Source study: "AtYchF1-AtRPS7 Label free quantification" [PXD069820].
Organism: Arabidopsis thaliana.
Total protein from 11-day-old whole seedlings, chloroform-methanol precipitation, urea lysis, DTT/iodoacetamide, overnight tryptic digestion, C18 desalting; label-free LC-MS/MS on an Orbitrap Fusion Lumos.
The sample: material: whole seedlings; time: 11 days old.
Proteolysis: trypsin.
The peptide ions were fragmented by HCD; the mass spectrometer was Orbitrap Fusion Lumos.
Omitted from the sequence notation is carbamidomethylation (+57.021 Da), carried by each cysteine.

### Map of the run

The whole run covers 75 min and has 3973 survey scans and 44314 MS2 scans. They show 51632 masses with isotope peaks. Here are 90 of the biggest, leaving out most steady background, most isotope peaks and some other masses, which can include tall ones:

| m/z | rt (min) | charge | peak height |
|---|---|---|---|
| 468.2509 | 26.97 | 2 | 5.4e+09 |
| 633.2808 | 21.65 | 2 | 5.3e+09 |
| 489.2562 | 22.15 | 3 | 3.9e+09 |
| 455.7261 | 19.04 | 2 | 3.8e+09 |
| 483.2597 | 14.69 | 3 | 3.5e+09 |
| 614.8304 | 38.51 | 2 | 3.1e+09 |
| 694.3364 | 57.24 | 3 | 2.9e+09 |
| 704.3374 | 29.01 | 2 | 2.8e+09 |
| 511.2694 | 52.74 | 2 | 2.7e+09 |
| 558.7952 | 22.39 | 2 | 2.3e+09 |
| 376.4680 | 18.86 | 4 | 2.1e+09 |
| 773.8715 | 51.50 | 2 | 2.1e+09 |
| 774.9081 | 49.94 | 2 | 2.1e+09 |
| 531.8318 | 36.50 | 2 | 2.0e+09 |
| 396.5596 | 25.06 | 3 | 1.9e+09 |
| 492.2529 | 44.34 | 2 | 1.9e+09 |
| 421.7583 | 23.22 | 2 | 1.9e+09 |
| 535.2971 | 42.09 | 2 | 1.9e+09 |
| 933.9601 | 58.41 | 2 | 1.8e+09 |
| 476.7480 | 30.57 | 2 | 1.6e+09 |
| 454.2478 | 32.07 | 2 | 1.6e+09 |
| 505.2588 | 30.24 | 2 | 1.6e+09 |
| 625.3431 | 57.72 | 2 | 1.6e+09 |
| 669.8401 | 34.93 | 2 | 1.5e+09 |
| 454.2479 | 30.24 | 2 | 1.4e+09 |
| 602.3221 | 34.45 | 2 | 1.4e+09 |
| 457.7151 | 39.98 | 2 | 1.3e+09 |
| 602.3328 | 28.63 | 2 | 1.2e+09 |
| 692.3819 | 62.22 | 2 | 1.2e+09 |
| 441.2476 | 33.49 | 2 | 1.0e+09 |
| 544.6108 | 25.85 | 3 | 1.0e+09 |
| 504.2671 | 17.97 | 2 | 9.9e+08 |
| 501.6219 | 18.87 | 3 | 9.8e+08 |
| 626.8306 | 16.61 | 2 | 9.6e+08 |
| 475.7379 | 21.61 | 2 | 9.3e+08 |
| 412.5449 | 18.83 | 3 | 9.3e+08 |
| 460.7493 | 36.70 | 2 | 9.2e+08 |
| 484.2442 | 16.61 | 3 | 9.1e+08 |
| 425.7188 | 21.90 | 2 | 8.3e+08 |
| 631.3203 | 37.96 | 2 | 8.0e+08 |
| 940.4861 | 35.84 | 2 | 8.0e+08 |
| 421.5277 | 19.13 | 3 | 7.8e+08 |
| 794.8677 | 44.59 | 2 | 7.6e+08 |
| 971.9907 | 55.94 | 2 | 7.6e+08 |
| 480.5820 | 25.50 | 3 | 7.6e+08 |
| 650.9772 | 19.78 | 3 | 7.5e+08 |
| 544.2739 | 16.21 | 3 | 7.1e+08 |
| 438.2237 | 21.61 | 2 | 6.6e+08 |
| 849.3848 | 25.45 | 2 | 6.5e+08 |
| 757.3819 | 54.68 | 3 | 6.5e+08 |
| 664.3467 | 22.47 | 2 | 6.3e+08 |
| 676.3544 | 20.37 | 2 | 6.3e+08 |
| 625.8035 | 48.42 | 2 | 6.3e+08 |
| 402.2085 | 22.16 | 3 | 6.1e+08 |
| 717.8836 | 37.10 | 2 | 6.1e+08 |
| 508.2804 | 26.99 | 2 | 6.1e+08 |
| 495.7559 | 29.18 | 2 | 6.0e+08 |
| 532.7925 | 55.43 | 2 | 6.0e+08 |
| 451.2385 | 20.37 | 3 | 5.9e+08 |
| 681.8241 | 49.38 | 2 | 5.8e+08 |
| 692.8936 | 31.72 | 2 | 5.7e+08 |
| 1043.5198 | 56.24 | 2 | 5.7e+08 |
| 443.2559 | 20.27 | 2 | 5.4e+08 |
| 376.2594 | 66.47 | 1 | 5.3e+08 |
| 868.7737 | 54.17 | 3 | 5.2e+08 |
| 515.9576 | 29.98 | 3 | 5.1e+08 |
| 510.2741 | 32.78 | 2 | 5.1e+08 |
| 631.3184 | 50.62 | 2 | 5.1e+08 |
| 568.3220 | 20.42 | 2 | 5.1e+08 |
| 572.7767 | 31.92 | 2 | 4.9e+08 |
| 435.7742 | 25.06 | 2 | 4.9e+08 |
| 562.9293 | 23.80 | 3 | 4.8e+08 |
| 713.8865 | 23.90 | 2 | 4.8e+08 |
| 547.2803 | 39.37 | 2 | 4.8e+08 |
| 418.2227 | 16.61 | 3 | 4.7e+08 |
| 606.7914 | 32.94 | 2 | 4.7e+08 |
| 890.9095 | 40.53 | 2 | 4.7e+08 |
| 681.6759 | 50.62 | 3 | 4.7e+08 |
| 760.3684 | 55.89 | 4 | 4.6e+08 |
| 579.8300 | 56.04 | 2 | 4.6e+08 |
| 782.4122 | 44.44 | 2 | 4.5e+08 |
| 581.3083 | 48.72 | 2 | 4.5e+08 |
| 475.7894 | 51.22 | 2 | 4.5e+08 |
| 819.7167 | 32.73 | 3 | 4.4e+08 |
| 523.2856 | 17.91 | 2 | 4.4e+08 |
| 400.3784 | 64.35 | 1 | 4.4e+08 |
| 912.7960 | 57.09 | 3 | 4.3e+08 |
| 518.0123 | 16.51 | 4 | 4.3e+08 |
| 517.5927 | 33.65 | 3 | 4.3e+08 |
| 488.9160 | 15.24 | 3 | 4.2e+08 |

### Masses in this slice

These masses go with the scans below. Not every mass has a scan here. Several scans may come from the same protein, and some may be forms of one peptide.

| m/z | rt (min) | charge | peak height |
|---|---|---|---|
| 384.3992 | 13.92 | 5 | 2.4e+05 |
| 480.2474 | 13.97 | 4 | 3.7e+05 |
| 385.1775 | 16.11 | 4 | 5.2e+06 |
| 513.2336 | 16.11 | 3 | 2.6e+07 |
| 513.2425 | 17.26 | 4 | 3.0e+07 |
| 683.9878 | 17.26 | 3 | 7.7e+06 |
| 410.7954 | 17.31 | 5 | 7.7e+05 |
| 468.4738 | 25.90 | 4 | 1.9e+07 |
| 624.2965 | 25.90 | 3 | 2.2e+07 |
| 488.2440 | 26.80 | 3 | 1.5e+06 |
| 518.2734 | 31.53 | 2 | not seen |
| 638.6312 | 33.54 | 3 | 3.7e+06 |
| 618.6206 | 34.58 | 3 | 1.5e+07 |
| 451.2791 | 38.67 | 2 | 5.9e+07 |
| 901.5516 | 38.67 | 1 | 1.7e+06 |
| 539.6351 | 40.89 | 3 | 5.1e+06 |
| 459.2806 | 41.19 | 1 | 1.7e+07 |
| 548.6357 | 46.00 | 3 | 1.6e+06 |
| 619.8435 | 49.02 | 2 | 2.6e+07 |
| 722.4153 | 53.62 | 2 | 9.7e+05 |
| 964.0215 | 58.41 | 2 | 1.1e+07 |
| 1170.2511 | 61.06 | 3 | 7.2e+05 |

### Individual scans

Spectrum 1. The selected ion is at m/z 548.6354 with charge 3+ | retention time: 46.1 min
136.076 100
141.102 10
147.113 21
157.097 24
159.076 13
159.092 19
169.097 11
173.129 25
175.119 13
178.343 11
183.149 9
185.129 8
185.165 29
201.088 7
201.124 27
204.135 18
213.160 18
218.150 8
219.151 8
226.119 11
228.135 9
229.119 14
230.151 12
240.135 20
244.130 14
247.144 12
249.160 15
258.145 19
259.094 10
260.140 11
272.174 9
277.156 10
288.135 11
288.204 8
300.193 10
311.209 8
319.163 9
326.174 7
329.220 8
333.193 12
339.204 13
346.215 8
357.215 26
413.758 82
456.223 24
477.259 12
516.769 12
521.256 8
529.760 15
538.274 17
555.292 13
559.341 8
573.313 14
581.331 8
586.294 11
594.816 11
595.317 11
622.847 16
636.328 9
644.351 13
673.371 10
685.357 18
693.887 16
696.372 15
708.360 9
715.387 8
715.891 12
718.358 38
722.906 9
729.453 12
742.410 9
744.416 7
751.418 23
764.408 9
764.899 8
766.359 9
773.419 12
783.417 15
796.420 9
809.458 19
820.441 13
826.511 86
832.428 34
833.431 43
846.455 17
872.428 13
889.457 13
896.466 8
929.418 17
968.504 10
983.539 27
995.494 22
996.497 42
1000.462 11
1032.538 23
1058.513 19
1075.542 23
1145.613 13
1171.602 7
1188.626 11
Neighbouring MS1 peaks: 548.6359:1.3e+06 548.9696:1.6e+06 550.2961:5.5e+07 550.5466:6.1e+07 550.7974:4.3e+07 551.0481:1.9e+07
Peptide call: VGSIVIWK(carb)YVHDGK 90%
Fragment annotation:
m/z 147.113: y1
m/z 204.135: y2
m/z 319.163: y3
m/z 456.223: y4
m/z 555.292: y5
m/z 718.358: y6
m/z 889.457: y7
m/z 1075.542: y8
m/z 538.274: y8²⁺
m/z 1188.626: y9
m/z 594.816: y9²⁺
m/z 644.351: y10²⁺
m/z 744.416: y12²⁺
m/z 157.097: b2
m/z 244.130: b3
m/z 357.215: b4
m/z 872.428: y7-NH3
m/z 1058.513: y8-NH3
m/z 529.760: y8-NH3²⁺
m/z 1171.602: y9-NH3
m/z 586.294: y9-NH3²⁺
m/z 764.408: y13-NH3²⁺
m/z 226.119: b3-H2O
m/z 339.204: b4-H2O
m/z 329.220: a4
m/z 240.135: int. GSI-H2O
m/z 258.145: int. GSI
m/z 300.193: int. SIV
m/z 521.256: int. WK(carb)Y
m/z 136.076: Imm-Y
m/z 159.092: Imm-W
m/z 595.317: y9²⁺ iso1

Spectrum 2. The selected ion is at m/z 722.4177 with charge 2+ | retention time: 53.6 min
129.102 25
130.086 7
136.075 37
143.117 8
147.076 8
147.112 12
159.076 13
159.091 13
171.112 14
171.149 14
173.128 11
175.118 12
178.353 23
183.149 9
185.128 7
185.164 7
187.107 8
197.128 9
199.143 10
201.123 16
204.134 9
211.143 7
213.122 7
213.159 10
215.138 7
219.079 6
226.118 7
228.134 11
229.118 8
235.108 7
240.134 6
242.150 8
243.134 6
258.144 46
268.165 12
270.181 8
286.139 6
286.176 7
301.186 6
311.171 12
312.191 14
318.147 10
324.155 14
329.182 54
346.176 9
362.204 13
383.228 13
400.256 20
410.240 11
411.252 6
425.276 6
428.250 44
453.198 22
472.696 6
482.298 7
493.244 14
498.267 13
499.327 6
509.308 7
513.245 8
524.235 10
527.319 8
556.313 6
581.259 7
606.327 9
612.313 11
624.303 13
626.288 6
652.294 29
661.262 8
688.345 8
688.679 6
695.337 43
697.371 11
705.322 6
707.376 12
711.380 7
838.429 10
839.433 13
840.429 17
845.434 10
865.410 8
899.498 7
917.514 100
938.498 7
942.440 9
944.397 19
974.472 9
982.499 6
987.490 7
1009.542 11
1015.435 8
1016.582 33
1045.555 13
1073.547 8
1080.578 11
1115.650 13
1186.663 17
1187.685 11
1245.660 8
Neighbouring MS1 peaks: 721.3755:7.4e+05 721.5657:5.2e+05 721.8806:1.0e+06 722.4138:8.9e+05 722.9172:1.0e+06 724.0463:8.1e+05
Peptide call: TGVAVVPITLMGTGK 99%
Fragment annotation:
m/z 147.112: y1
m/z 204.134: y2
m/z 362.204: y4
m/z 493.244: y5
m/z 606.327: y6
m/z 707.376: y7
m/z 917.514: y9
m/z 1016.582: y10
m/z 1115.650: y11
m/z 159.076: b2
m/z 258.144: b3
m/z 329.182: b4
m/z 428.250: b5
m/z 527.319: b6
m/z 129.102: y1-H2O
m/z 130.086: y1-NH3
m/z 187.107: y2-NH3
m/z 899.498: y9-H2O
m/z 240.134: b3-H2O
m/z 311.171: b4-H2O
m/z 410.240: b5-H2O
m/z 509.308: b6-H2O
m/z 301.186: a4
m/z 400.256: a5
m/z 499.327: a6
m/z 228.134: int. GVA
m/z 270.181: int. VAV
m/z 312.191: int. PIT
m/z 346.176: int. TLM
m/z 425.276: int. PITL
m/z 556.313: int. PITLM
Likely co-fragmented peptide: HDFIVVEFYAPWCGHCK (3+, m/z 722.33): b4 513.245, b5 612.313, b6 711.380, b7 840.429, b8 987.490

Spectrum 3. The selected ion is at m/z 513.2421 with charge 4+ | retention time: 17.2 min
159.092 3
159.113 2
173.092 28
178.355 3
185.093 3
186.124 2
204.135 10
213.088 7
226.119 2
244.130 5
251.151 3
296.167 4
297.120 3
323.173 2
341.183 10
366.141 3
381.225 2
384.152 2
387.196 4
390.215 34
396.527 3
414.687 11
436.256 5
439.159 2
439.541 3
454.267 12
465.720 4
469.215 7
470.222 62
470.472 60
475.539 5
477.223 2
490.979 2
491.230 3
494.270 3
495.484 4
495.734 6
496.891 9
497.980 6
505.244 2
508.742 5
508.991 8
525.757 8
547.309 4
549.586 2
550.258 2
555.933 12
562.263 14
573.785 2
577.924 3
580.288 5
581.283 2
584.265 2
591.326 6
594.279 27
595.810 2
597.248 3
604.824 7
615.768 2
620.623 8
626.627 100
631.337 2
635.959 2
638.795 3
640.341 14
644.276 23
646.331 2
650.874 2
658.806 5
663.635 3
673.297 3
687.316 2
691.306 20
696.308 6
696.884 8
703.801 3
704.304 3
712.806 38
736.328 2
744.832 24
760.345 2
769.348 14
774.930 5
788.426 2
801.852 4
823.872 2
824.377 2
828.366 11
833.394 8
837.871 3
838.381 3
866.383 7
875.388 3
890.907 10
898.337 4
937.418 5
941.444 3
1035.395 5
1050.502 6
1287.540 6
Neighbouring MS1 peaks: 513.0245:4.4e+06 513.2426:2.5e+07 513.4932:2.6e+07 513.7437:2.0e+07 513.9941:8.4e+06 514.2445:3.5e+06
Peptide call: ATPDKIHGCELHEGDWGK 99%
Fragment annotation:
m/z 204.135: y2
m/z 390.215: y3
m/z 505.244: y4
m/z 562.263: y5
m/z 691.306: y6
m/z 828.366: y7
m/z 414.687: y7²⁺
m/z 941.444: y8
m/z 615.768: y10²⁺
m/z 1287.540: y11
m/z 644.276: y11²⁺
m/z 712.806: y12²⁺
m/z 475.539: y12³⁺
m/z 769.348: y13²⁺
m/z 833.394: y14²⁺
m/z 555.933: y14³⁺
m/z 890.907: y15²⁺
m/z 594.279: y15³⁺
m/z 626.627: y16³⁺
m/z 470.222: y16⁴⁺
m/z 495.484: y17⁴⁺
m/z 173.092: b2
m/z 186.124: y2-H2O
m/z 673.297: y6-H2O
m/z 703.801: y12-H2O²⁺
m/z 760.345: y13-H2O²⁺
m/z 508.742: precursor-H2O⁴⁺
m/z 508.991: precursor-NH3⁴⁺
m/z 185.093: int. PD-CO
m/z 213.088: int. PD
m/z 244.130: int. DK
m/z 251.151: int. IH
m/z 341.183: int. PDK
m/z 439.159: int. HEGD
m/z 454.267: int. PDKI
m/z 494.270: int. DKIH
m/z 591.326: int. PDKIH
m/z 159.092: Imm-W
m/z 470.472: y16⁴⁺ iso1
m/z 495.734: y17⁴⁺ iso1
m/z 704.304: y12-H2O²⁺ iso1

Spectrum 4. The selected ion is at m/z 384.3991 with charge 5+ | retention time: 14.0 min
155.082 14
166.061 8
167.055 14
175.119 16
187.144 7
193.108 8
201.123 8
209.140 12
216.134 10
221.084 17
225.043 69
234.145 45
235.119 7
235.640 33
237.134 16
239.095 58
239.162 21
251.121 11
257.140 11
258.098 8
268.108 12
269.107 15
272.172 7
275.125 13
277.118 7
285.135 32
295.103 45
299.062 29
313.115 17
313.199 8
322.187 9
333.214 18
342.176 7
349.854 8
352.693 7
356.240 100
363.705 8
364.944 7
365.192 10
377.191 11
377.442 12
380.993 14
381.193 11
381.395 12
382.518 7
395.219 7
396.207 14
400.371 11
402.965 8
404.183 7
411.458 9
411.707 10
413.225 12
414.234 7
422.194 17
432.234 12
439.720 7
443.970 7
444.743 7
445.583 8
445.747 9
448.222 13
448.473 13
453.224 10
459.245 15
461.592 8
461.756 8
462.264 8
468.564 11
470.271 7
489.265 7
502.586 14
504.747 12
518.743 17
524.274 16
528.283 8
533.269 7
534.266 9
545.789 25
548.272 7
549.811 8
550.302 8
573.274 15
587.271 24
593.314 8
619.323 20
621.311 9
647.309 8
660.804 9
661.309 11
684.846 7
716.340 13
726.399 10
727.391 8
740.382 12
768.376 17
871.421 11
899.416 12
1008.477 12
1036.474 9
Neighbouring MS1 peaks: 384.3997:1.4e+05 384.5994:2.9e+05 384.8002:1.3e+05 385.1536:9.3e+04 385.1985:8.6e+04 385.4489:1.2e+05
Peptide call: KFHHMFTERPHHVSK 99%
Fragment annotation:
m/z 234.145: y2
m/z 333.214: y3
m/z 470.271: y4
m/z 235.640: y4²⁺
m/z 352.693: y6²⁺
m/z 545.789: y9²⁺
m/z 619.323: y10²⁺
m/z 684.846: y11²⁺
m/z 502.586: y12³⁺
m/z 548.272: y13³⁺
m/z 413.225: b3
m/z 216.134: y2-H2O
m/z 395.219: b3-H2O
m/z 396.207: b3-NH3
m/z 716.340: b11-NH3²⁺
m/z 380.993: precursor-NH3⁵⁺
m/z 381.193: precursor-NH3⁵⁺ iso1
m/z 381.395: precursor-NH3⁵⁺ iso2

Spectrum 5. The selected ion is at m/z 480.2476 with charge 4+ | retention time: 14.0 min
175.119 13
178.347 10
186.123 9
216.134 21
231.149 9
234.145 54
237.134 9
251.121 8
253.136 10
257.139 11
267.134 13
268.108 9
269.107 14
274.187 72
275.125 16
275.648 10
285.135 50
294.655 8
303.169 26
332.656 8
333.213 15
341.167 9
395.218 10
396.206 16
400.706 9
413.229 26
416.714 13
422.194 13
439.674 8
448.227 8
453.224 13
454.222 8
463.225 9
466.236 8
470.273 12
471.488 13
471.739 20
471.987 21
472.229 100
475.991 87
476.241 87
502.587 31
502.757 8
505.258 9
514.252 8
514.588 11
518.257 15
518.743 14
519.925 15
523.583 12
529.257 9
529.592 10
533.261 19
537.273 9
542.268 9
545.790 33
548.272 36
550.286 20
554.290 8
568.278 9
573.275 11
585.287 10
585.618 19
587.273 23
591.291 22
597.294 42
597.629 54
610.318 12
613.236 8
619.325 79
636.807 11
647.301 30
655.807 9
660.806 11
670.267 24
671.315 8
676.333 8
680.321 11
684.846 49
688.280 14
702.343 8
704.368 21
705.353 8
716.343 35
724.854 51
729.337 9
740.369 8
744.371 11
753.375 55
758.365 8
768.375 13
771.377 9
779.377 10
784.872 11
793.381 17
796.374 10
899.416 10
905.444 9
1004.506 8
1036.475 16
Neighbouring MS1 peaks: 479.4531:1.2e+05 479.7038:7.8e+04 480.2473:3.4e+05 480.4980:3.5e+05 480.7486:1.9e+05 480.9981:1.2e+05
The same neutral mass as scan 4, in a different charge state and at about the same time. Shared peaks include scan 4's y2, y3, y4, y9²⁺, y10²⁺, y11²⁺, y12³⁺ and y13³⁺.
Peptide call: KFHHMFTERPHHVSK 99%
Fragment annotation:
m/z 234.145: y2
m/z 333.213: y3
m/z 470.273: y4
m/z 545.790: y9²⁺
m/z 619.325: y10²⁺
m/z 684.846: y11²⁺
m/z 753.375: y12²⁺
m/z 502.587: y12³⁺
m/z 548.272: y13³⁺
m/z 597.294: y14³⁺
m/z 413.229: b3
m/z 550.286: b4
m/z 275.648: b4²⁺
m/z 341.167: b5²⁺
m/z 724.854: b11²⁺
m/z 793.381: b12²⁺
m/z 529.257: b12³⁺
m/z 591.291: b14³⁺
m/z 216.134: y2-H2O
m/z 537.273: y9-NH3²⁺
m/z 610.318: y10-H2O²⁺
m/z 676.333: y11-NH3²⁺
m/z 744.371: y12-H2O²⁺
m/z 395.218: b3-H2O
m/z 396.206: b3-NH3
m/z 533.261: b4-NH3
m/z 267.134: b4-NH3²⁺
m/z 332.656: b5-NH3²⁺
m/z 716.343: b11-NH3²⁺
m/z 784.872: b12-NH3²⁺
m/z 475.991: precursor-NH3⁴⁺
m/z 237.134: int. HV
m/z 257.139: int. FH-CO
m/z 269.107: int. HM
m/z 275.125: int. HH
m/z 285.135: int. FH
m/z 422.194: int. FHH
m/z 476.241: precursor-NH3⁴⁺ iso1
m/z 529.592: b12³⁺ iso1
m/z 597.629: y14³⁺ iso1

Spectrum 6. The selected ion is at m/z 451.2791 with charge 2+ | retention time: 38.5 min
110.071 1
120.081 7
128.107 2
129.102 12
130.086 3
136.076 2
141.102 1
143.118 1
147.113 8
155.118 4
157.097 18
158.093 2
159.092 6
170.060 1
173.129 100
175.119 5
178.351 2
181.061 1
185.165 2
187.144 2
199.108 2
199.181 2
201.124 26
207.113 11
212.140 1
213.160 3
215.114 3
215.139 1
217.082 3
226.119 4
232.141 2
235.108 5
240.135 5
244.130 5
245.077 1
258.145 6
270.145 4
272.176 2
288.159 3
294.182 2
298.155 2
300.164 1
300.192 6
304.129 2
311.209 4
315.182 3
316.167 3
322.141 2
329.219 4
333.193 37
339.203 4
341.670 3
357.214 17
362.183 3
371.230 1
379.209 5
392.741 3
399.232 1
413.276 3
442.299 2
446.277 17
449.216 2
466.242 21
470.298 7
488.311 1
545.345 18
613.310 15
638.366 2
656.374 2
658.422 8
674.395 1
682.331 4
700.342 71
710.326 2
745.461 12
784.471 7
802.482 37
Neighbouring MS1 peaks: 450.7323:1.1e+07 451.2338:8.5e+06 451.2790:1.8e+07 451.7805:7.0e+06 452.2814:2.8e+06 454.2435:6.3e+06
Relative to scan 1, this peptide measures about 742.34 Da lighter. Shared peaks include scan 1's b2, b3, b4 and y1. Moved by the same mass: scan 1's y8 to 333.193 (y2 here), y9 to 446.277 (y3 here).
Peptide call: VGSIVIWK 99%
Fragment annotation:
m/z 147.113: y1
m/z 333.193: y2
m/z 446.277: y3
m/z 545.345: y4
m/z 745.461: y6
m/z 802.482: y7
m/z 157.097: b2
m/z 244.130: b3
m/z 357.214: b4
m/z 130.086: y1-NH3
m/z 315.182: y2-H2O
m/z 316.167: y2-NH3
m/z 784.471: y7-H2O
m/z 392.741: y7-H2O²⁺
m/z 226.119: b3-H2O
m/z 339.203: b4-H2O
m/z 129.102: a2
m/z 329.219: a4
m/z 240.135: int. GSI-H2O
m/z 258.145: int. GSI
m/z 300.192: int. SIV
m/z 413.276: int. SIVI
m/z 159.092: Imm-W
Likely co-fragmented peptide: SLSFSFGR (2+, m/z 450.73): y1 175.119, b2 201.124, y2 232.141, y3 379.209, y4 466.242, y5 613.310, y6 700.342

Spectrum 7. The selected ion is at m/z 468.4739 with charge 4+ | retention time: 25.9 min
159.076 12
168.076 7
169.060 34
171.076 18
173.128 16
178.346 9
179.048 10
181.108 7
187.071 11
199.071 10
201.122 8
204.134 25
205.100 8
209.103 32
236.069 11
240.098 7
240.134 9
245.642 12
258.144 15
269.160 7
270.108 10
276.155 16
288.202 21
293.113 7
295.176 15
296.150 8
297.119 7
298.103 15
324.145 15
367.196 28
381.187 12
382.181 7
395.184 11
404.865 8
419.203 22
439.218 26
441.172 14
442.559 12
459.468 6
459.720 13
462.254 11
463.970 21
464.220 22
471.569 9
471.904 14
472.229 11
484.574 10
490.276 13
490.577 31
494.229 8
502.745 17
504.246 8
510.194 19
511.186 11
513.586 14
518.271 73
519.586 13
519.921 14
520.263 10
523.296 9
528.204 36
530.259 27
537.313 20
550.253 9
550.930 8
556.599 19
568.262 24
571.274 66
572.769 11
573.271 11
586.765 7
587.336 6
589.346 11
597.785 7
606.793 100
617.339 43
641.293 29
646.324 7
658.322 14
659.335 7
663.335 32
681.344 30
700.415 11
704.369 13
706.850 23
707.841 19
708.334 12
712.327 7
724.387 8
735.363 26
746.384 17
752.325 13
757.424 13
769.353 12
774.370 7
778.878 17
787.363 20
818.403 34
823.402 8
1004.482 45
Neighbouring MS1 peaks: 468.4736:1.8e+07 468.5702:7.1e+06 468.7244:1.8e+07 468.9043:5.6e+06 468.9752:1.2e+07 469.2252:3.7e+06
Peptide call: QEGSGSIAHWHLEYEK 75%; else QGESGSIAHWHLEYEK 15%
The evidence is split between these peptides.
Fragment annotation (top candidate):
m/z 276.155: y2
m/z 439.218: y3
m/z 568.262: y4
m/z 681.344: y5
m/z 818.403: y6
m/z 1004.482: y7
m/z 502.745: y7²⁺
m/z 571.274: y8²⁺
m/z 381.187: y8³⁺
m/z 606.793: y9²⁺
m/z 404.865: y9³⁺
m/z 663.335: y10²⁺
m/z 442.559: y10³⁺
m/z 706.850: y11²⁺
m/z 471.569: y11³⁺
m/z 735.363: y12²⁺
m/z 490.577: y12³⁺
m/z 778.878: y13²⁺
m/z 519.586: y13³⁺
m/z 258.144: y2-H2O
m/z 550.253: y4-H2O
m/z 494.229: y7-NH3²⁺
m/z 597.785: y9-H2O²⁺
m/z 240.098: b2-H2O
m/z 297.119: b3-H2O
m/z 298.103: b3-NH3
m/z 441.172: b5-H2O
m/z 528.204: b6-H2O
m/z 641.293: b7-H2O
m/z 712.327: b8-H2O
m/z 586.765: b11-H2O²⁺
m/z 463.970: precursor-H2O⁴⁺
m/z 464.220: precursor-NH3⁴⁺
m/z 159.076: int. EG-CO
m/z 169.060: int. EG-H2O
m/z 173.128: int. SI-CO
m/z 181.108: int. AH-CO
m/z 187.071: int. EG
m/z 201.122: int. SI
m/z 209.103: int. AH
m/z 293.113: int. EY
m/z 296.150: int. HW-CO
m/z 324.145: int. HW
m/z 395.184: int. AHW
m/z 471.904: y11³⁺ iso1
m/z 519.921: y13³⁺ iso1

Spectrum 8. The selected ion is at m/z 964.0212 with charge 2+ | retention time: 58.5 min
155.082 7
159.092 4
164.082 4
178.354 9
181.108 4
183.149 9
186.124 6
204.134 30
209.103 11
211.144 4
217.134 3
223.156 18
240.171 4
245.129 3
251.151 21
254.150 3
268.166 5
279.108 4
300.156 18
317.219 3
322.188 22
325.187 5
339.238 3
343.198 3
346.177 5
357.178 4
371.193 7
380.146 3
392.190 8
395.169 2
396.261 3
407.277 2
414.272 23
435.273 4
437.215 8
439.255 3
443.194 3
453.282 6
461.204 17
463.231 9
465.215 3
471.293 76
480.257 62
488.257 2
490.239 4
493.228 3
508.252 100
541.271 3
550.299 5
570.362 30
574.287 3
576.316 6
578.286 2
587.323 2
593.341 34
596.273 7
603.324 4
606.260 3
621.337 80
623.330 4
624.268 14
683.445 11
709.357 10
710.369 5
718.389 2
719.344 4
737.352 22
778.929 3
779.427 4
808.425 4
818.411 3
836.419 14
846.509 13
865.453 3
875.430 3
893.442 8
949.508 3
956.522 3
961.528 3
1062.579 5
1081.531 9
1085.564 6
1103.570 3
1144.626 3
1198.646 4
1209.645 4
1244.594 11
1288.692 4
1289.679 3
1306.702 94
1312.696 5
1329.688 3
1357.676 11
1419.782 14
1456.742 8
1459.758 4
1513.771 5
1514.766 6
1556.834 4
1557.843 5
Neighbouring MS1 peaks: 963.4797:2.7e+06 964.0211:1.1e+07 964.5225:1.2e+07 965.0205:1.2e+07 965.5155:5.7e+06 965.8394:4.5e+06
Peptide call: no confident match

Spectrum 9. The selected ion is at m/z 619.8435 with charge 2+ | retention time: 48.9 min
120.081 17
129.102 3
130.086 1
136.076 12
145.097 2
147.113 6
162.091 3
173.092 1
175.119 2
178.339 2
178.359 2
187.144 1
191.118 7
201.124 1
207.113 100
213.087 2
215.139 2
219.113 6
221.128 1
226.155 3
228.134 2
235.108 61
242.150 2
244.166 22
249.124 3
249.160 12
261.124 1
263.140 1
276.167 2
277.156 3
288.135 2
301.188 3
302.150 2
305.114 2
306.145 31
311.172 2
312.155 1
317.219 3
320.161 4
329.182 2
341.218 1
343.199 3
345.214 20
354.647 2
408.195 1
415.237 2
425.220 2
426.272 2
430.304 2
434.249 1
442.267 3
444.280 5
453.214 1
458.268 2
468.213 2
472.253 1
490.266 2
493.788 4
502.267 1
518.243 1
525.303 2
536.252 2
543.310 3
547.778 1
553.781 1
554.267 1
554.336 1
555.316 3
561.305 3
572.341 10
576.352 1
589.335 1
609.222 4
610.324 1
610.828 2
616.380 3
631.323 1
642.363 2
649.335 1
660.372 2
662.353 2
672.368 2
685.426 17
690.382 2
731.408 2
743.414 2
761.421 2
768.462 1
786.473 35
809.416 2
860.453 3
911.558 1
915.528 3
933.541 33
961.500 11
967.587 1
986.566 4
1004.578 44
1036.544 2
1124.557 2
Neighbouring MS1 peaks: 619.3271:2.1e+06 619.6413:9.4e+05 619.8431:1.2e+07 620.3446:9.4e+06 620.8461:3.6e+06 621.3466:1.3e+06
Peptide call: SFAFTLQVTPK 99%
Fragment annotation:
m/z 147.113: y1
m/z 244.166: y2
m/z 345.214: y3
m/z 444.280: y4
m/z 572.341: y5
m/z 685.426: y6
m/z 786.473: y7
m/z 933.541: y8
m/z 1004.578: y9
m/z 235.108: b2
m/z 306.145: b3
m/z 453.214: b4
m/z 554.267: b5
m/z 129.102: y1-H2O
m/z 130.086: y1-NH3
m/z 226.155: y2-H2O
m/z 426.272: y4-H2O
m/z 555.316: y5-NH3
m/z 768.462: y7-H2O
m/z 915.528: y8-H2O
m/z 458.268: y8-H2O²⁺
m/z 986.566: y9-H2O
m/z 493.788: y9-H2O²⁺
m/z 288.135: b3-H2O
m/z 536.252: b5-H2O
m/z 649.335: b6-H2O
m/z 207.113: a2
m/z 425.220: a4
m/z 187.144: int. TL-CO
m/z 191.118: int. FA-CO
m/z 201.124: int. VT
m/z 215.139: int. TL
m/z 219.113: int. FA
m/z 221.128: int. FT-CO
m/z 228.134: int. QV
m/z 242.150: int. LQ
m/z 249.124: int. FT
m/z 302.150: int. AFT-H2O
m/z 311.172: int. QVT-H2O
m/z 320.161: int. AFT
m/z 329.182: int. QVT
m/z 341.218: int. LQV
m/z 343.199: int. TLQ
m/z 442.267: int. TLQV
m/z 490.266: int. FTLQ
m/z 120.081: Imm-F

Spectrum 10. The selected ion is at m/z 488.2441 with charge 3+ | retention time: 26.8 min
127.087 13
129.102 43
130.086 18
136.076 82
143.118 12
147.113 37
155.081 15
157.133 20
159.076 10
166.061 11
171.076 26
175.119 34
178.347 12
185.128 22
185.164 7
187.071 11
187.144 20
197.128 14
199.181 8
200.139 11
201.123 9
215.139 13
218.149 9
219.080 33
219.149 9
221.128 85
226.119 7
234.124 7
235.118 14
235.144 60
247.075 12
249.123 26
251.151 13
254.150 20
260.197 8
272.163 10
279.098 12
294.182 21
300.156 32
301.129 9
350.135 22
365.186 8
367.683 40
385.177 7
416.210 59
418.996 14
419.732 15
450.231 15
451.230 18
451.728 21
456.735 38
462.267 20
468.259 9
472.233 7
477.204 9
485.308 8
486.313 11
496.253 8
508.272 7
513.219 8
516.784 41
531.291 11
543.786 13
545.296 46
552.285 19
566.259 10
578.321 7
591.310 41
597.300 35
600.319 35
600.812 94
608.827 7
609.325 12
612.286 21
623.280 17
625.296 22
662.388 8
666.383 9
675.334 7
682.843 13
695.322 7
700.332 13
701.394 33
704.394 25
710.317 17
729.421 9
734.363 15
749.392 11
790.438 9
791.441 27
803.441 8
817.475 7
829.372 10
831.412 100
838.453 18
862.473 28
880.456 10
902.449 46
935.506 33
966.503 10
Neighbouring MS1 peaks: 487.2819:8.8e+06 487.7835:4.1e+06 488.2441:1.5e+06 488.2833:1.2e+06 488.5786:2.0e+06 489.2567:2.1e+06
Peptide call: DMIHYHSSVVFK 99%
Fragment annotation:
m/z 147.113: y1
m/z 294.182: y2
m/z 197.128: y3²⁺
m/z 666.383: y6
m/z 803.441: y7
m/z 966.503: y8
m/z 552.285: y9²⁺
m/z 608.827: y10²⁺
m/z 247.075: b2
m/z 129.102: y1-H2O
m/z 130.086: y1-NH3
m/z 600.319: y10-NH3²⁺
m/z 477.204: b8-H2O²⁺
m/z 219.080: a2
m/z 136.076: Imm-Y

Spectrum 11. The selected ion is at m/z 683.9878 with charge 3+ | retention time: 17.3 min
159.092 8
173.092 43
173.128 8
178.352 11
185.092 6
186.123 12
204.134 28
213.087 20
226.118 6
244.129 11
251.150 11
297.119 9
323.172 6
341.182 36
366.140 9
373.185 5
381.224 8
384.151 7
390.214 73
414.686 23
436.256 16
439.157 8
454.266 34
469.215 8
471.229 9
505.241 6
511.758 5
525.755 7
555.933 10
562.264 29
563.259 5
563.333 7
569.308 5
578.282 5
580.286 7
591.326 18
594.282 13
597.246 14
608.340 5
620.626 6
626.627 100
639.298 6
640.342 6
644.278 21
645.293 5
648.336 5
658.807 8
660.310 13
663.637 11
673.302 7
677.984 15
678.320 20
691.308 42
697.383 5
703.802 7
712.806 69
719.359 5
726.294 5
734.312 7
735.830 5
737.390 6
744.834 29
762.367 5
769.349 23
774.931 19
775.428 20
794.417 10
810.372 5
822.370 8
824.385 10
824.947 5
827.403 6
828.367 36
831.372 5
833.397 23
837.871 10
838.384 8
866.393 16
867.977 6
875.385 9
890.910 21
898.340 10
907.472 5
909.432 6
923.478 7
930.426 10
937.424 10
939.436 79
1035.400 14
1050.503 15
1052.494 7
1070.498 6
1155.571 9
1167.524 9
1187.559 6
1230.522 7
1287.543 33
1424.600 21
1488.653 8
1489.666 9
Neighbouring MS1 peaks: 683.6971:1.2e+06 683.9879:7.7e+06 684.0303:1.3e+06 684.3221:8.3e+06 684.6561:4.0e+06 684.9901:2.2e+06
Same neutral mass as scan 3, in a different charge state and at about the same time. Shared peaks include that scan's y7²⁺, y11, y11²⁺, y12²⁺, y13²⁺, y14²⁺, y15²⁺ and y16³⁺.
Peptide call: ATPDKIHGCELHEGDWGK 99%
Fragment annotation:
m/z 204.134: y2
m/z 390.214: y3
m/z 505.241: y4
m/z 562.264: y5
m/z 691.308: y6
m/z 828.367: y7
m/z 414.686: y7²⁺
m/z 471.229: y8²⁺
m/z 1070.498: y9
m/z 1230.522: y10
m/z 1287.543: y11
m/z 644.278: y11²⁺
m/z 1424.600: y12
m/z 712.806: y12²⁺
m/z 769.349: y13²⁺
m/z 833.397: y14²⁺
m/z 890.910: y15²⁺
m/z 939.436: y16²⁺
m/z 626.627: y16³⁺
m/z 660.310: y17³⁺
m/z 173.092: b2
m/z 186.123: y2-H2O
m/z 373.185: y3-NH3
m/z 673.302: y6-H2O
m/z 1052.494: y9-H2O
m/z 703.802: y12-H2O²⁺
m/z 824.385: y14-H2O²⁺
m/z 930.426: y16-H2O²⁺
m/z 608.340: b6-H2O
m/z 822.370: b15-NH3²⁺
m/z 677.984: precursor-H2O³⁺
m/z 678.320: precursor-NH3³⁺
m/z 185.092: int. PD-CO
m/z 213.087: int. PD
m/z 244.129: int. DK
m/z 251.150: int. IH
m/z 341.182: int. PDK
m/z 439.157: int. HEGD
m/z 454.266: int. PDKI
m/z 591.326: int. PDKIH
m/z 159.092: Imm-W

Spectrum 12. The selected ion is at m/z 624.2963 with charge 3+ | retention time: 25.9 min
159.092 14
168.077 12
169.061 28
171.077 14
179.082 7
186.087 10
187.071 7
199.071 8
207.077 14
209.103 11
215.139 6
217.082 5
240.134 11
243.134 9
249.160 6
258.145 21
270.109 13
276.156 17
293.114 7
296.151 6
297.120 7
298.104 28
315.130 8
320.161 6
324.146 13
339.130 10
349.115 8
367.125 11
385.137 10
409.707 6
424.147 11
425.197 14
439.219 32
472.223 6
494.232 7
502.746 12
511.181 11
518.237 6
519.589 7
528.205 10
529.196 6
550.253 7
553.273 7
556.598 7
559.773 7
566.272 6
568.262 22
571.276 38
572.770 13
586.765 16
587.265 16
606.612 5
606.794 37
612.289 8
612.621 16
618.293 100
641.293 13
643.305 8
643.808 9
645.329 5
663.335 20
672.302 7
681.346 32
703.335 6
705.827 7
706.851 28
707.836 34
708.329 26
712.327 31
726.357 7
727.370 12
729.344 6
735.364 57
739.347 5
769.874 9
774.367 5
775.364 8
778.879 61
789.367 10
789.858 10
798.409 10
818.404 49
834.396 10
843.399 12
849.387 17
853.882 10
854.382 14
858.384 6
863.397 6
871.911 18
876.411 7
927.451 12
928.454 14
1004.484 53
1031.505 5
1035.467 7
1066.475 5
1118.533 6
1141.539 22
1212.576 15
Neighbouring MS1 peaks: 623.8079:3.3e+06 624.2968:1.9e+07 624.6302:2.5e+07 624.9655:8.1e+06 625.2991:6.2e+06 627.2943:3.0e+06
Peptide call: QGESGSIAHWHLEYEK 99%
Fragment annotation:
m/z 276.156: y2
m/z 439.219: y3
m/z 568.262: y4
m/z 681.346: y5
m/z 818.404: y6
m/z 409.707: y6²⁺
m/z 1004.484: y7
m/z 502.746: y7²⁺
m/z 1141.539: y8
m/z 571.276: y8²⁺
m/z 1212.576: y9
m/z 606.794: y9²⁺
m/z 663.335: y10²⁺
m/z 706.851: y11²⁺
m/z 735.364: y12²⁺
m/z 778.879: y13²⁺
m/z 519.589: y13³⁺
m/z 843.399: y14²⁺
m/z 871.911: y15²⁺
m/z 186.087: b2
m/z 315.130: b3
m/z 258.145: y2-H2O
m/z 550.253: y4-H2O
m/z 494.232: y7-NH3²⁺
m/z 726.357: y12-H2O²⁺
m/z 769.874: y13-H2O²⁺
m/z 834.396: y14-H2O²⁺
m/z 863.397: y15-NH3²⁺
m/z 168.077: b2-H2O
m/z 169.061: b2-NH3
m/z 297.120: b3-H2O
m/z 298.104: b3-NH3
m/z 385.137: b4-NH3
m/z 528.205: b6-H2O
m/z 641.293: b7-H2O
m/z 712.327: b8-H2O
m/z 849.387: b9-H2O
m/z 425.197: b9-H2O²⁺
m/z 1035.467: b10-H2O
m/z 518.237: b10-H2O²⁺
m/z 586.765: b11-H2O²⁺
m/z 643.305: b12-H2O²⁺
m/z 789.367: b14-H2O²⁺
m/z 789.858: b14-NH3²⁺
m/z 853.882: b15-H2O²⁺
m/z 854.382: b15-NH3²⁺
m/z 618.293: precursor-H2O³⁺
m/z 187.071: int. GE
m/z 199.071: int. ES-H2O
m/z 209.103: int. AH
m/z 215.139: int. LE-CO
m/z 217.082: int. ES
m/z 243.134: int. LE
m/z 293.114: int. EY
m/z 296.151: int. HW-CO
m/z 324.146: int. HW
m/z 566.272: int. WHLE
m/z 159.092: Imm-W
m/z 587.265: b11-H2O²⁺ iso1
m/z 643.808: b12-H2O²⁺ iso1

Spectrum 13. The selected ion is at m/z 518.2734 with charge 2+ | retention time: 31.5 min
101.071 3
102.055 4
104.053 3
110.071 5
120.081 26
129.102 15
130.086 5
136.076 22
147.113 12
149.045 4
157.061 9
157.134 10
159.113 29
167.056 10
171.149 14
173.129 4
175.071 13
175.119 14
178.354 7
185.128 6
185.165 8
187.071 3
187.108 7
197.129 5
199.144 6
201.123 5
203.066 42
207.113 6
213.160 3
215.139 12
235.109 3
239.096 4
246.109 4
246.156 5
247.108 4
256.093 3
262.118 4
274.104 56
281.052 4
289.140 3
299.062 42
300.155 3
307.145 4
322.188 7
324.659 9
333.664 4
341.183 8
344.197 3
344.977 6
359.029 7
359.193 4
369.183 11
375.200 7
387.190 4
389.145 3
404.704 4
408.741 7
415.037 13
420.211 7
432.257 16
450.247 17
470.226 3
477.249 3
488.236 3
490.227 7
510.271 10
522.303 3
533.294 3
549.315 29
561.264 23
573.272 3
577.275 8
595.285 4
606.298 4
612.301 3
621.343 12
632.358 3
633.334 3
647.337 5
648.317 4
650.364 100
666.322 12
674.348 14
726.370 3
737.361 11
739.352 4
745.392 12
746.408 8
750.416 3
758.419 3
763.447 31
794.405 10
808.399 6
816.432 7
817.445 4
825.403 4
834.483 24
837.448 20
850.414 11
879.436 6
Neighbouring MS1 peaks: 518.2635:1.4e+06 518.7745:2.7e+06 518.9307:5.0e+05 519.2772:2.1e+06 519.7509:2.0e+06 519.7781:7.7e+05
Peptide call: unknown
A peptide near this m/z would explain some peaks: SDALTVQFR (2+, m/z 518.77): y1 175.119, b2 203.066, b3 274.104, y2 322.188, b4 387.190, y3 450.247, b5 488.236, y4 549.315, y5 650.364, y6 763.447, y7 834.483

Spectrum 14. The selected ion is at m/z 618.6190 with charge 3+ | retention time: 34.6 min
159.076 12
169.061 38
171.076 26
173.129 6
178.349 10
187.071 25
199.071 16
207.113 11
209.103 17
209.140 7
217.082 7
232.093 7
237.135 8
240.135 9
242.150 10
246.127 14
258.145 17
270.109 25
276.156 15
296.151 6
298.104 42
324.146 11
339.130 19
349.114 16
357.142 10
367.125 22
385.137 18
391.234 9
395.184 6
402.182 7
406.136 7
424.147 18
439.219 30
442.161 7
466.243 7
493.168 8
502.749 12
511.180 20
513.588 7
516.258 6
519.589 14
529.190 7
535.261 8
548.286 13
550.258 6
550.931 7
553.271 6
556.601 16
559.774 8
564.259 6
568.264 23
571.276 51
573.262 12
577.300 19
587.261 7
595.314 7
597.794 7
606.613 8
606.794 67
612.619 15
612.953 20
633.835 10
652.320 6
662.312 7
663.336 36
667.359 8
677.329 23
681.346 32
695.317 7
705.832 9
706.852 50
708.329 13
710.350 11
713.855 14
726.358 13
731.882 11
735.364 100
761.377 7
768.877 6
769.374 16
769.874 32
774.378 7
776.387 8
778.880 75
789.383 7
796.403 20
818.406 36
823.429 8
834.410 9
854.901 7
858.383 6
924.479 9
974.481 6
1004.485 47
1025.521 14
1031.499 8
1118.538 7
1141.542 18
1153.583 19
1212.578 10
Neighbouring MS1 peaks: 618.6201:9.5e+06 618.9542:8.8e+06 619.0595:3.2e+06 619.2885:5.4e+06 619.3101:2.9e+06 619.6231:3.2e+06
Against scan 12, this peptide measures about 17.03 Da lighter. Shared peaks include scan 12's y8²⁺, y9, y9²⁺, y10²⁺, y11²⁺, y12²⁺, y13²⁺ and y13³⁺. Moved by the same mass: scan 12's b2 to 169.061, b3 to 298.104.
Peptide call: Q(-nh3)GESGSIAHWHLEYEK 70%
Fragment annotation:
m/z 276.156: y2
m/z 439.219: y3
m/z 568.264: y4
m/z 681.346: y5
m/z 818.406: y6
m/z 1004.485: y7
m/z 502.749: y7²⁺
m/z 1141.542: y8
m/z 571.276: y8²⁺
m/z 1212.578: y9
m/z 606.794: y9²⁺
m/z 663.336: y10²⁺
m/z 706.852: y11²⁺
m/z 735.364: y12²⁺
m/z 778.880: y13²⁺
m/z 519.589: y13³⁺
m/z 169.061: b2
m/z 298.104: b3
m/z 385.137: b4
m/z 442.161: b5
m/z 529.190: b6
m/z 587.261: b11²⁺
m/z 258.145: y2-H2O
m/z 597.794: y9-H2O²⁺
m/z 726.358: y12-H2O²⁺
m/z 769.874: y13-H2O²⁺
m/z 367.125: b4-H2O
m/z 424.147: b5-H2O
m/z 511.180: b6-H2O
m/z 270.109: a3
m/z 357.142: a4
m/z 612.619: precursor-H2O³⁺
m/z 159.076: int. GE-CO
m/z 187.071: int. GE
m/z 199.071: int. ES-H2O
m/z 209.103: int. AH
m/z 217.082: int. ES
m/z 232.093: int. SGS
m/z 296.151: int. HW-CO
m/z 324.146: int. HW
m/z 395.184: int. AHW
m/z 612.953: precursor-H2O³⁺ iso1

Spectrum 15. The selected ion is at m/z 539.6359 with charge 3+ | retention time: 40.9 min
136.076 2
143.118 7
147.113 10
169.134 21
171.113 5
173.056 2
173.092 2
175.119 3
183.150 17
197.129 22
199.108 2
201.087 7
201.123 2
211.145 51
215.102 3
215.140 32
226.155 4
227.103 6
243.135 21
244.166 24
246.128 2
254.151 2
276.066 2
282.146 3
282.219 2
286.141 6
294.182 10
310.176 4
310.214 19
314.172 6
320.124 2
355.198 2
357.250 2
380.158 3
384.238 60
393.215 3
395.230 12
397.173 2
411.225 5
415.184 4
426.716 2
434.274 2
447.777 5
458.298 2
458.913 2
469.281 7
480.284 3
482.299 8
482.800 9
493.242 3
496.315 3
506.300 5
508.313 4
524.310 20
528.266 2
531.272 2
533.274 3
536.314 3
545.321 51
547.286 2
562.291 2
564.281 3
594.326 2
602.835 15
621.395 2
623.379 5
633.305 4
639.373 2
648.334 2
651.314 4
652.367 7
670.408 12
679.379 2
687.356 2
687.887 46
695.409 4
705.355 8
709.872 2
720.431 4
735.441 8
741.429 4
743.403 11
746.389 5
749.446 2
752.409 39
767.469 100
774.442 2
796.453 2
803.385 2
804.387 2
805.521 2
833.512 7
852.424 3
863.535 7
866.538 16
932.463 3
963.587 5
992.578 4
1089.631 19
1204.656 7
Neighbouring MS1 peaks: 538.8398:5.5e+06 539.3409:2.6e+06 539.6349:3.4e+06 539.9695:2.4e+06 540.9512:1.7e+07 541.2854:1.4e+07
Peptide call: IEAVDPEKNLITFK 99%
Fragment annotation:
m/z 147.113: y1
m/z 294.182: y2
m/z 395.230: y3
m/z 508.313: y4
m/z 621.395: y5
m/z 735.441: y6
m/z 863.535: y7
m/z 992.578: y8
m/z 1089.631: y9
m/z 545.321: y9²⁺
m/z 1204.656: y10
m/z 602.835: y10²⁺
m/z 652.367: y11²⁺
m/z 687.887: y12²⁺
m/z 752.409: y13²⁺
m/z 243.135: b2
m/z 314.172: b3
m/z 528.266: b5
m/z 536.314: y9-H2O²⁺
m/z 594.326: y10-NH3²⁺
m/z 679.379: y12-NH3²⁺
m/z 743.403: y13-H2O²⁺
m/z 215.140: a2
m/z 286.141: int. AVD
m/z 355.198: int. PEK
m/z 415.184: int. EAVD
m/z 695.409: int. PEKNLI

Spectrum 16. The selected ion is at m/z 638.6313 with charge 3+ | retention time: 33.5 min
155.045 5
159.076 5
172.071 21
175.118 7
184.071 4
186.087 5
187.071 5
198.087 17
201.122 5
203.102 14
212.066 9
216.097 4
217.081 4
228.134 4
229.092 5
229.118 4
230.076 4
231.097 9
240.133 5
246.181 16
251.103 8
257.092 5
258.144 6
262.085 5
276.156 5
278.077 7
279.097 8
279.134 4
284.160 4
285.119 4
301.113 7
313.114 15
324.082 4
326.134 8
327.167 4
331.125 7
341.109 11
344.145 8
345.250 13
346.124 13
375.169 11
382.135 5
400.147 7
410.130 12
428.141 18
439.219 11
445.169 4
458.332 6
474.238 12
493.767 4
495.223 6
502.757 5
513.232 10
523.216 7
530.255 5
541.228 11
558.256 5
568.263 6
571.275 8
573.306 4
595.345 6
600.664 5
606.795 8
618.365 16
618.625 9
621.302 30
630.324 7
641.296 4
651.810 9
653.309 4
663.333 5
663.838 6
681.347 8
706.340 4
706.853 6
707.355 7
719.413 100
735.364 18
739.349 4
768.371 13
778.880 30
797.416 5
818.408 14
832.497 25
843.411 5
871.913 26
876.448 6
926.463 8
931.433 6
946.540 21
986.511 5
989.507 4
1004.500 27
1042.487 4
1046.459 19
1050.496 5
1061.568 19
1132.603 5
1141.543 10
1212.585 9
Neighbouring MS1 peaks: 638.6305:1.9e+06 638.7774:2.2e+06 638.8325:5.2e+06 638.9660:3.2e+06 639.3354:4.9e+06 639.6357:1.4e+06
Compared with scan 12, the neutral mass is about 43.01 Da heavier. The peaks in common include that scan's y8²⁺, y9, y9²⁺, y10²⁺, y11²⁺, y12²⁺, y13²⁺ and y15²⁺. Shifted by that mass: scan 12's b2 to 229.092.
Peptide call: (carb)-QGESGSIAHWHLEYEK 85%
Fragment annotation:
m/z 276.156: y2
m/z 439.219: y3
m/z 568.263: y4
m/z 681.347: y5
m/z 818.408: y6
m/z 1141.543: y8
m/z 571.275: y8²⁺
m/z 1212.585: y9
m/z 606.795: y9²⁺
m/z 663.333: y10²⁺
m/z 706.853: y11²⁺
m/z 735.364: y12²⁺
m/z 778.880: y13²⁺
m/z 871.913: y15²⁺
m/z 172.071: b1
m/z 229.092: b2
m/z 445.169: b4
m/z 258.144: y2-H2O
m/z 212.066: b2-NH3
m/z 341.109: b3-NH3
m/z 428.141: b4-NH3
m/z 331.125: int. GESG
m/z 663.838: y10²⁺ iso1
m/z 707.355: y11²⁺ iso1

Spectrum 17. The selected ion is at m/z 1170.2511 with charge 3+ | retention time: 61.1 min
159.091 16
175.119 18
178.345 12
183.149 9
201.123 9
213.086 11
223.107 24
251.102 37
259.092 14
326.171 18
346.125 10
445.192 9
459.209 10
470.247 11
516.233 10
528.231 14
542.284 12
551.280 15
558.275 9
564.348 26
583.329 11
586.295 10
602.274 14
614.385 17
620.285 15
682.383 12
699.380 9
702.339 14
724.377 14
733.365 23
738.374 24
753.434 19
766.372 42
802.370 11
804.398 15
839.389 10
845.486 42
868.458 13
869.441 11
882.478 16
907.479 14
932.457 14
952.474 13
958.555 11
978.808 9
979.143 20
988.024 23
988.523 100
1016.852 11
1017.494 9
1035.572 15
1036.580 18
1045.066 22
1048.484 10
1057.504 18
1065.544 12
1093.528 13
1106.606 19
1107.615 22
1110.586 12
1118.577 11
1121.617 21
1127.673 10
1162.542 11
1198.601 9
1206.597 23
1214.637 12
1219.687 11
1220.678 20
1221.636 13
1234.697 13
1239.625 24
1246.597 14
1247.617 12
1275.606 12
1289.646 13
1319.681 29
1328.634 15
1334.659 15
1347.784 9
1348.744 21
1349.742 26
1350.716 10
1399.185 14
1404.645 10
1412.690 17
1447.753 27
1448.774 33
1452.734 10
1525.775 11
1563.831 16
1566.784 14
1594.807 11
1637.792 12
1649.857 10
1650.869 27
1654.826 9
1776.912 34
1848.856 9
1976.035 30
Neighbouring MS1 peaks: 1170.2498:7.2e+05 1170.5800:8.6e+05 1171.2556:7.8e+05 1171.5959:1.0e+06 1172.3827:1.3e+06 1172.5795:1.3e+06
Peptide call: ISEEVAHPETLLQFCVEISKEIDEHLLAEE selected as M+1 90%
Fragment annotation:
m/z 1412.690: y12
m/z 1525.775: y13
m/z 1654.826: y14
m/z 201.123: b2
m/z 459.209: b4
m/z 558.275: b5
m/z 766.372: b7
m/z 1093.528: b10
m/z 1206.597: b11
m/z 1319.681: b12
m/z 1447.753: b13
m/z 724.377: b13²⁺
m/z 1594.807: b14
m/z 1334.659: b23²⁺
m/z 1399.185: b24²⁺
m/z 259.092: y2-H2O
m/z 1637.792: y14-NH3
m/z 738.374: a7

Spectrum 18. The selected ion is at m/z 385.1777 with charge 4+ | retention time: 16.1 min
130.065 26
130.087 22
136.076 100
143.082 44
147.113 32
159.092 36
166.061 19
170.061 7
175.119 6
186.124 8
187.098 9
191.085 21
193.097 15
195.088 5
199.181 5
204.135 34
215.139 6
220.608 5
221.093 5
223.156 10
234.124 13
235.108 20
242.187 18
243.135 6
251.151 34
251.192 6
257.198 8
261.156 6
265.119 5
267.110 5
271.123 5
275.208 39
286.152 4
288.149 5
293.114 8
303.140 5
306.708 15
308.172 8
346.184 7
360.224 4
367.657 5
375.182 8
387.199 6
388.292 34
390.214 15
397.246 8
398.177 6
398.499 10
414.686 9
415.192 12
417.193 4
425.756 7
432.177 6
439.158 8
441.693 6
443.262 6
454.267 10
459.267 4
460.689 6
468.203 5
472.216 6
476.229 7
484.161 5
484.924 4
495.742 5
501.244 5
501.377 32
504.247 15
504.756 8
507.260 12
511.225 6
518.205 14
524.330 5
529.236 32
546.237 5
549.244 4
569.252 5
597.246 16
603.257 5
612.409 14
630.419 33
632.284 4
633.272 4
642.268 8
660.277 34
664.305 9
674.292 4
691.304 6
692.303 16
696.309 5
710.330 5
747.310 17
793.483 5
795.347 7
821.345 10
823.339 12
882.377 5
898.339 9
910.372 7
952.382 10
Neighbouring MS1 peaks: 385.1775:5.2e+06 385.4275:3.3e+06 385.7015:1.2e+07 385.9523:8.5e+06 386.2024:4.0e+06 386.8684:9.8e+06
Relative to scan 3, this peptide measures about 512.26 Da lighter. Shared peaks include scan 3's y2, y3, y6 and y7²⁺.
Peptide call: IHGCELHEGDWGK 99%
Fragment annotation:
m/z 147.113: y1
m/z 204.135: y2
m/z 390.214: y3
m/z 691.304: y6
m/z 414.686: y7²⁺
m/z 251.151: b2
m/z 308.172: b3
m/z 468.203: b4
m/z 597.246: b5
m/z 710.330: b6
m/z 130.087: y1-NH3
m/z 186.124: y2-H2O
m/z 187.098: y3-NH3²⁺
m/z 415.192: b7-H2O²⁺
m/z 223.156: a2
m/z 569.252: a5
m/z 439.158: int. HEGD
m/z 484.161: int. HGCE
m/z 159.092: Imm-W
Likely co-fragmented peptide: SMREEGGYEIIKK (4+, m/z 385.70): y2 275.208, b3 375.182, y3 388.292, y4 501.377, y5 630.419, b7 747.310, y6 793.483, b8 910.372

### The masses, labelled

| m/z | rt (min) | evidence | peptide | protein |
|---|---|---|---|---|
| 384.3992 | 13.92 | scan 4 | KFHHMFTERPHHVSK | MLP43 |
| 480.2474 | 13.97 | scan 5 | KFHHMFTERPHHVSK | MLP43 |
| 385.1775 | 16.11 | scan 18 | IHGCELHEGDWGK | MLP43 |
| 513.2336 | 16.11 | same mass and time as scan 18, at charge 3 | IHGCELHEGDWGK | MLP43 |
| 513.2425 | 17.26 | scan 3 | ATPDKIHGCELHEGDWGK | MLP43 |
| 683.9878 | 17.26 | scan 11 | ATPDKIHGCELHEGDWGK | MLP43 |
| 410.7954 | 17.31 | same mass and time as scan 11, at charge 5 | ATPDKIHGCELHEGDWGK | MLP43 |
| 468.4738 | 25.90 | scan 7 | QEGSGSIAHWHLEYEK (uncertain) | - |
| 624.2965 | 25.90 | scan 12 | QGESGSIAHWHLEYEK | MLP43 |
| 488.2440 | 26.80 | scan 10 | DMIHYHSSVVFK | PLP1 |
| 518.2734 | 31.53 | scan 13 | unknown | - |
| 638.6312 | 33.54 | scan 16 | (carb)-QGESGSIAHWHLEYEK | MLP43 |
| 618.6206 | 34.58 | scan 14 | Q(-nh3)GESGSIAHWHLEYEK (uncertain) | MLP43, if the peptide is right |
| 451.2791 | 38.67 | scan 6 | VGSIVIWK | MLP43 |
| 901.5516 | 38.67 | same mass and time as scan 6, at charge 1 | VGSIVIWK | MLP43 |
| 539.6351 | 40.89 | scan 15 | IEAVDPEKNLITFK | MLP43 |
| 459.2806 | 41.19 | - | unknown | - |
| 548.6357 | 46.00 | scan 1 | VGSIVIWK(carb)YVHDGK | MLP43 |
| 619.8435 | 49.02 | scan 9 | SFAFTLQVTPK | MLP43 |
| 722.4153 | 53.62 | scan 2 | TGVAVVPITLMGTGK | LPAT1 |
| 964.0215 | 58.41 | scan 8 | unknown | - |
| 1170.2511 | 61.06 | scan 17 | ISEEVAHPETLLQFCVEISKEIDEHLLAEE selected as M+1 | MLP43 |

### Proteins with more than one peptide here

- Scans 1, 3, 4, 5, 6, 9, 11, 12, 15, 16, 17 and 18: 9 peptides of MLP-like protein 43 (MLP43, Q9SSK5). These scans cover residues 23-69, 77-90 and 102-158 of its 158 residues. Scan 14 may belong here too.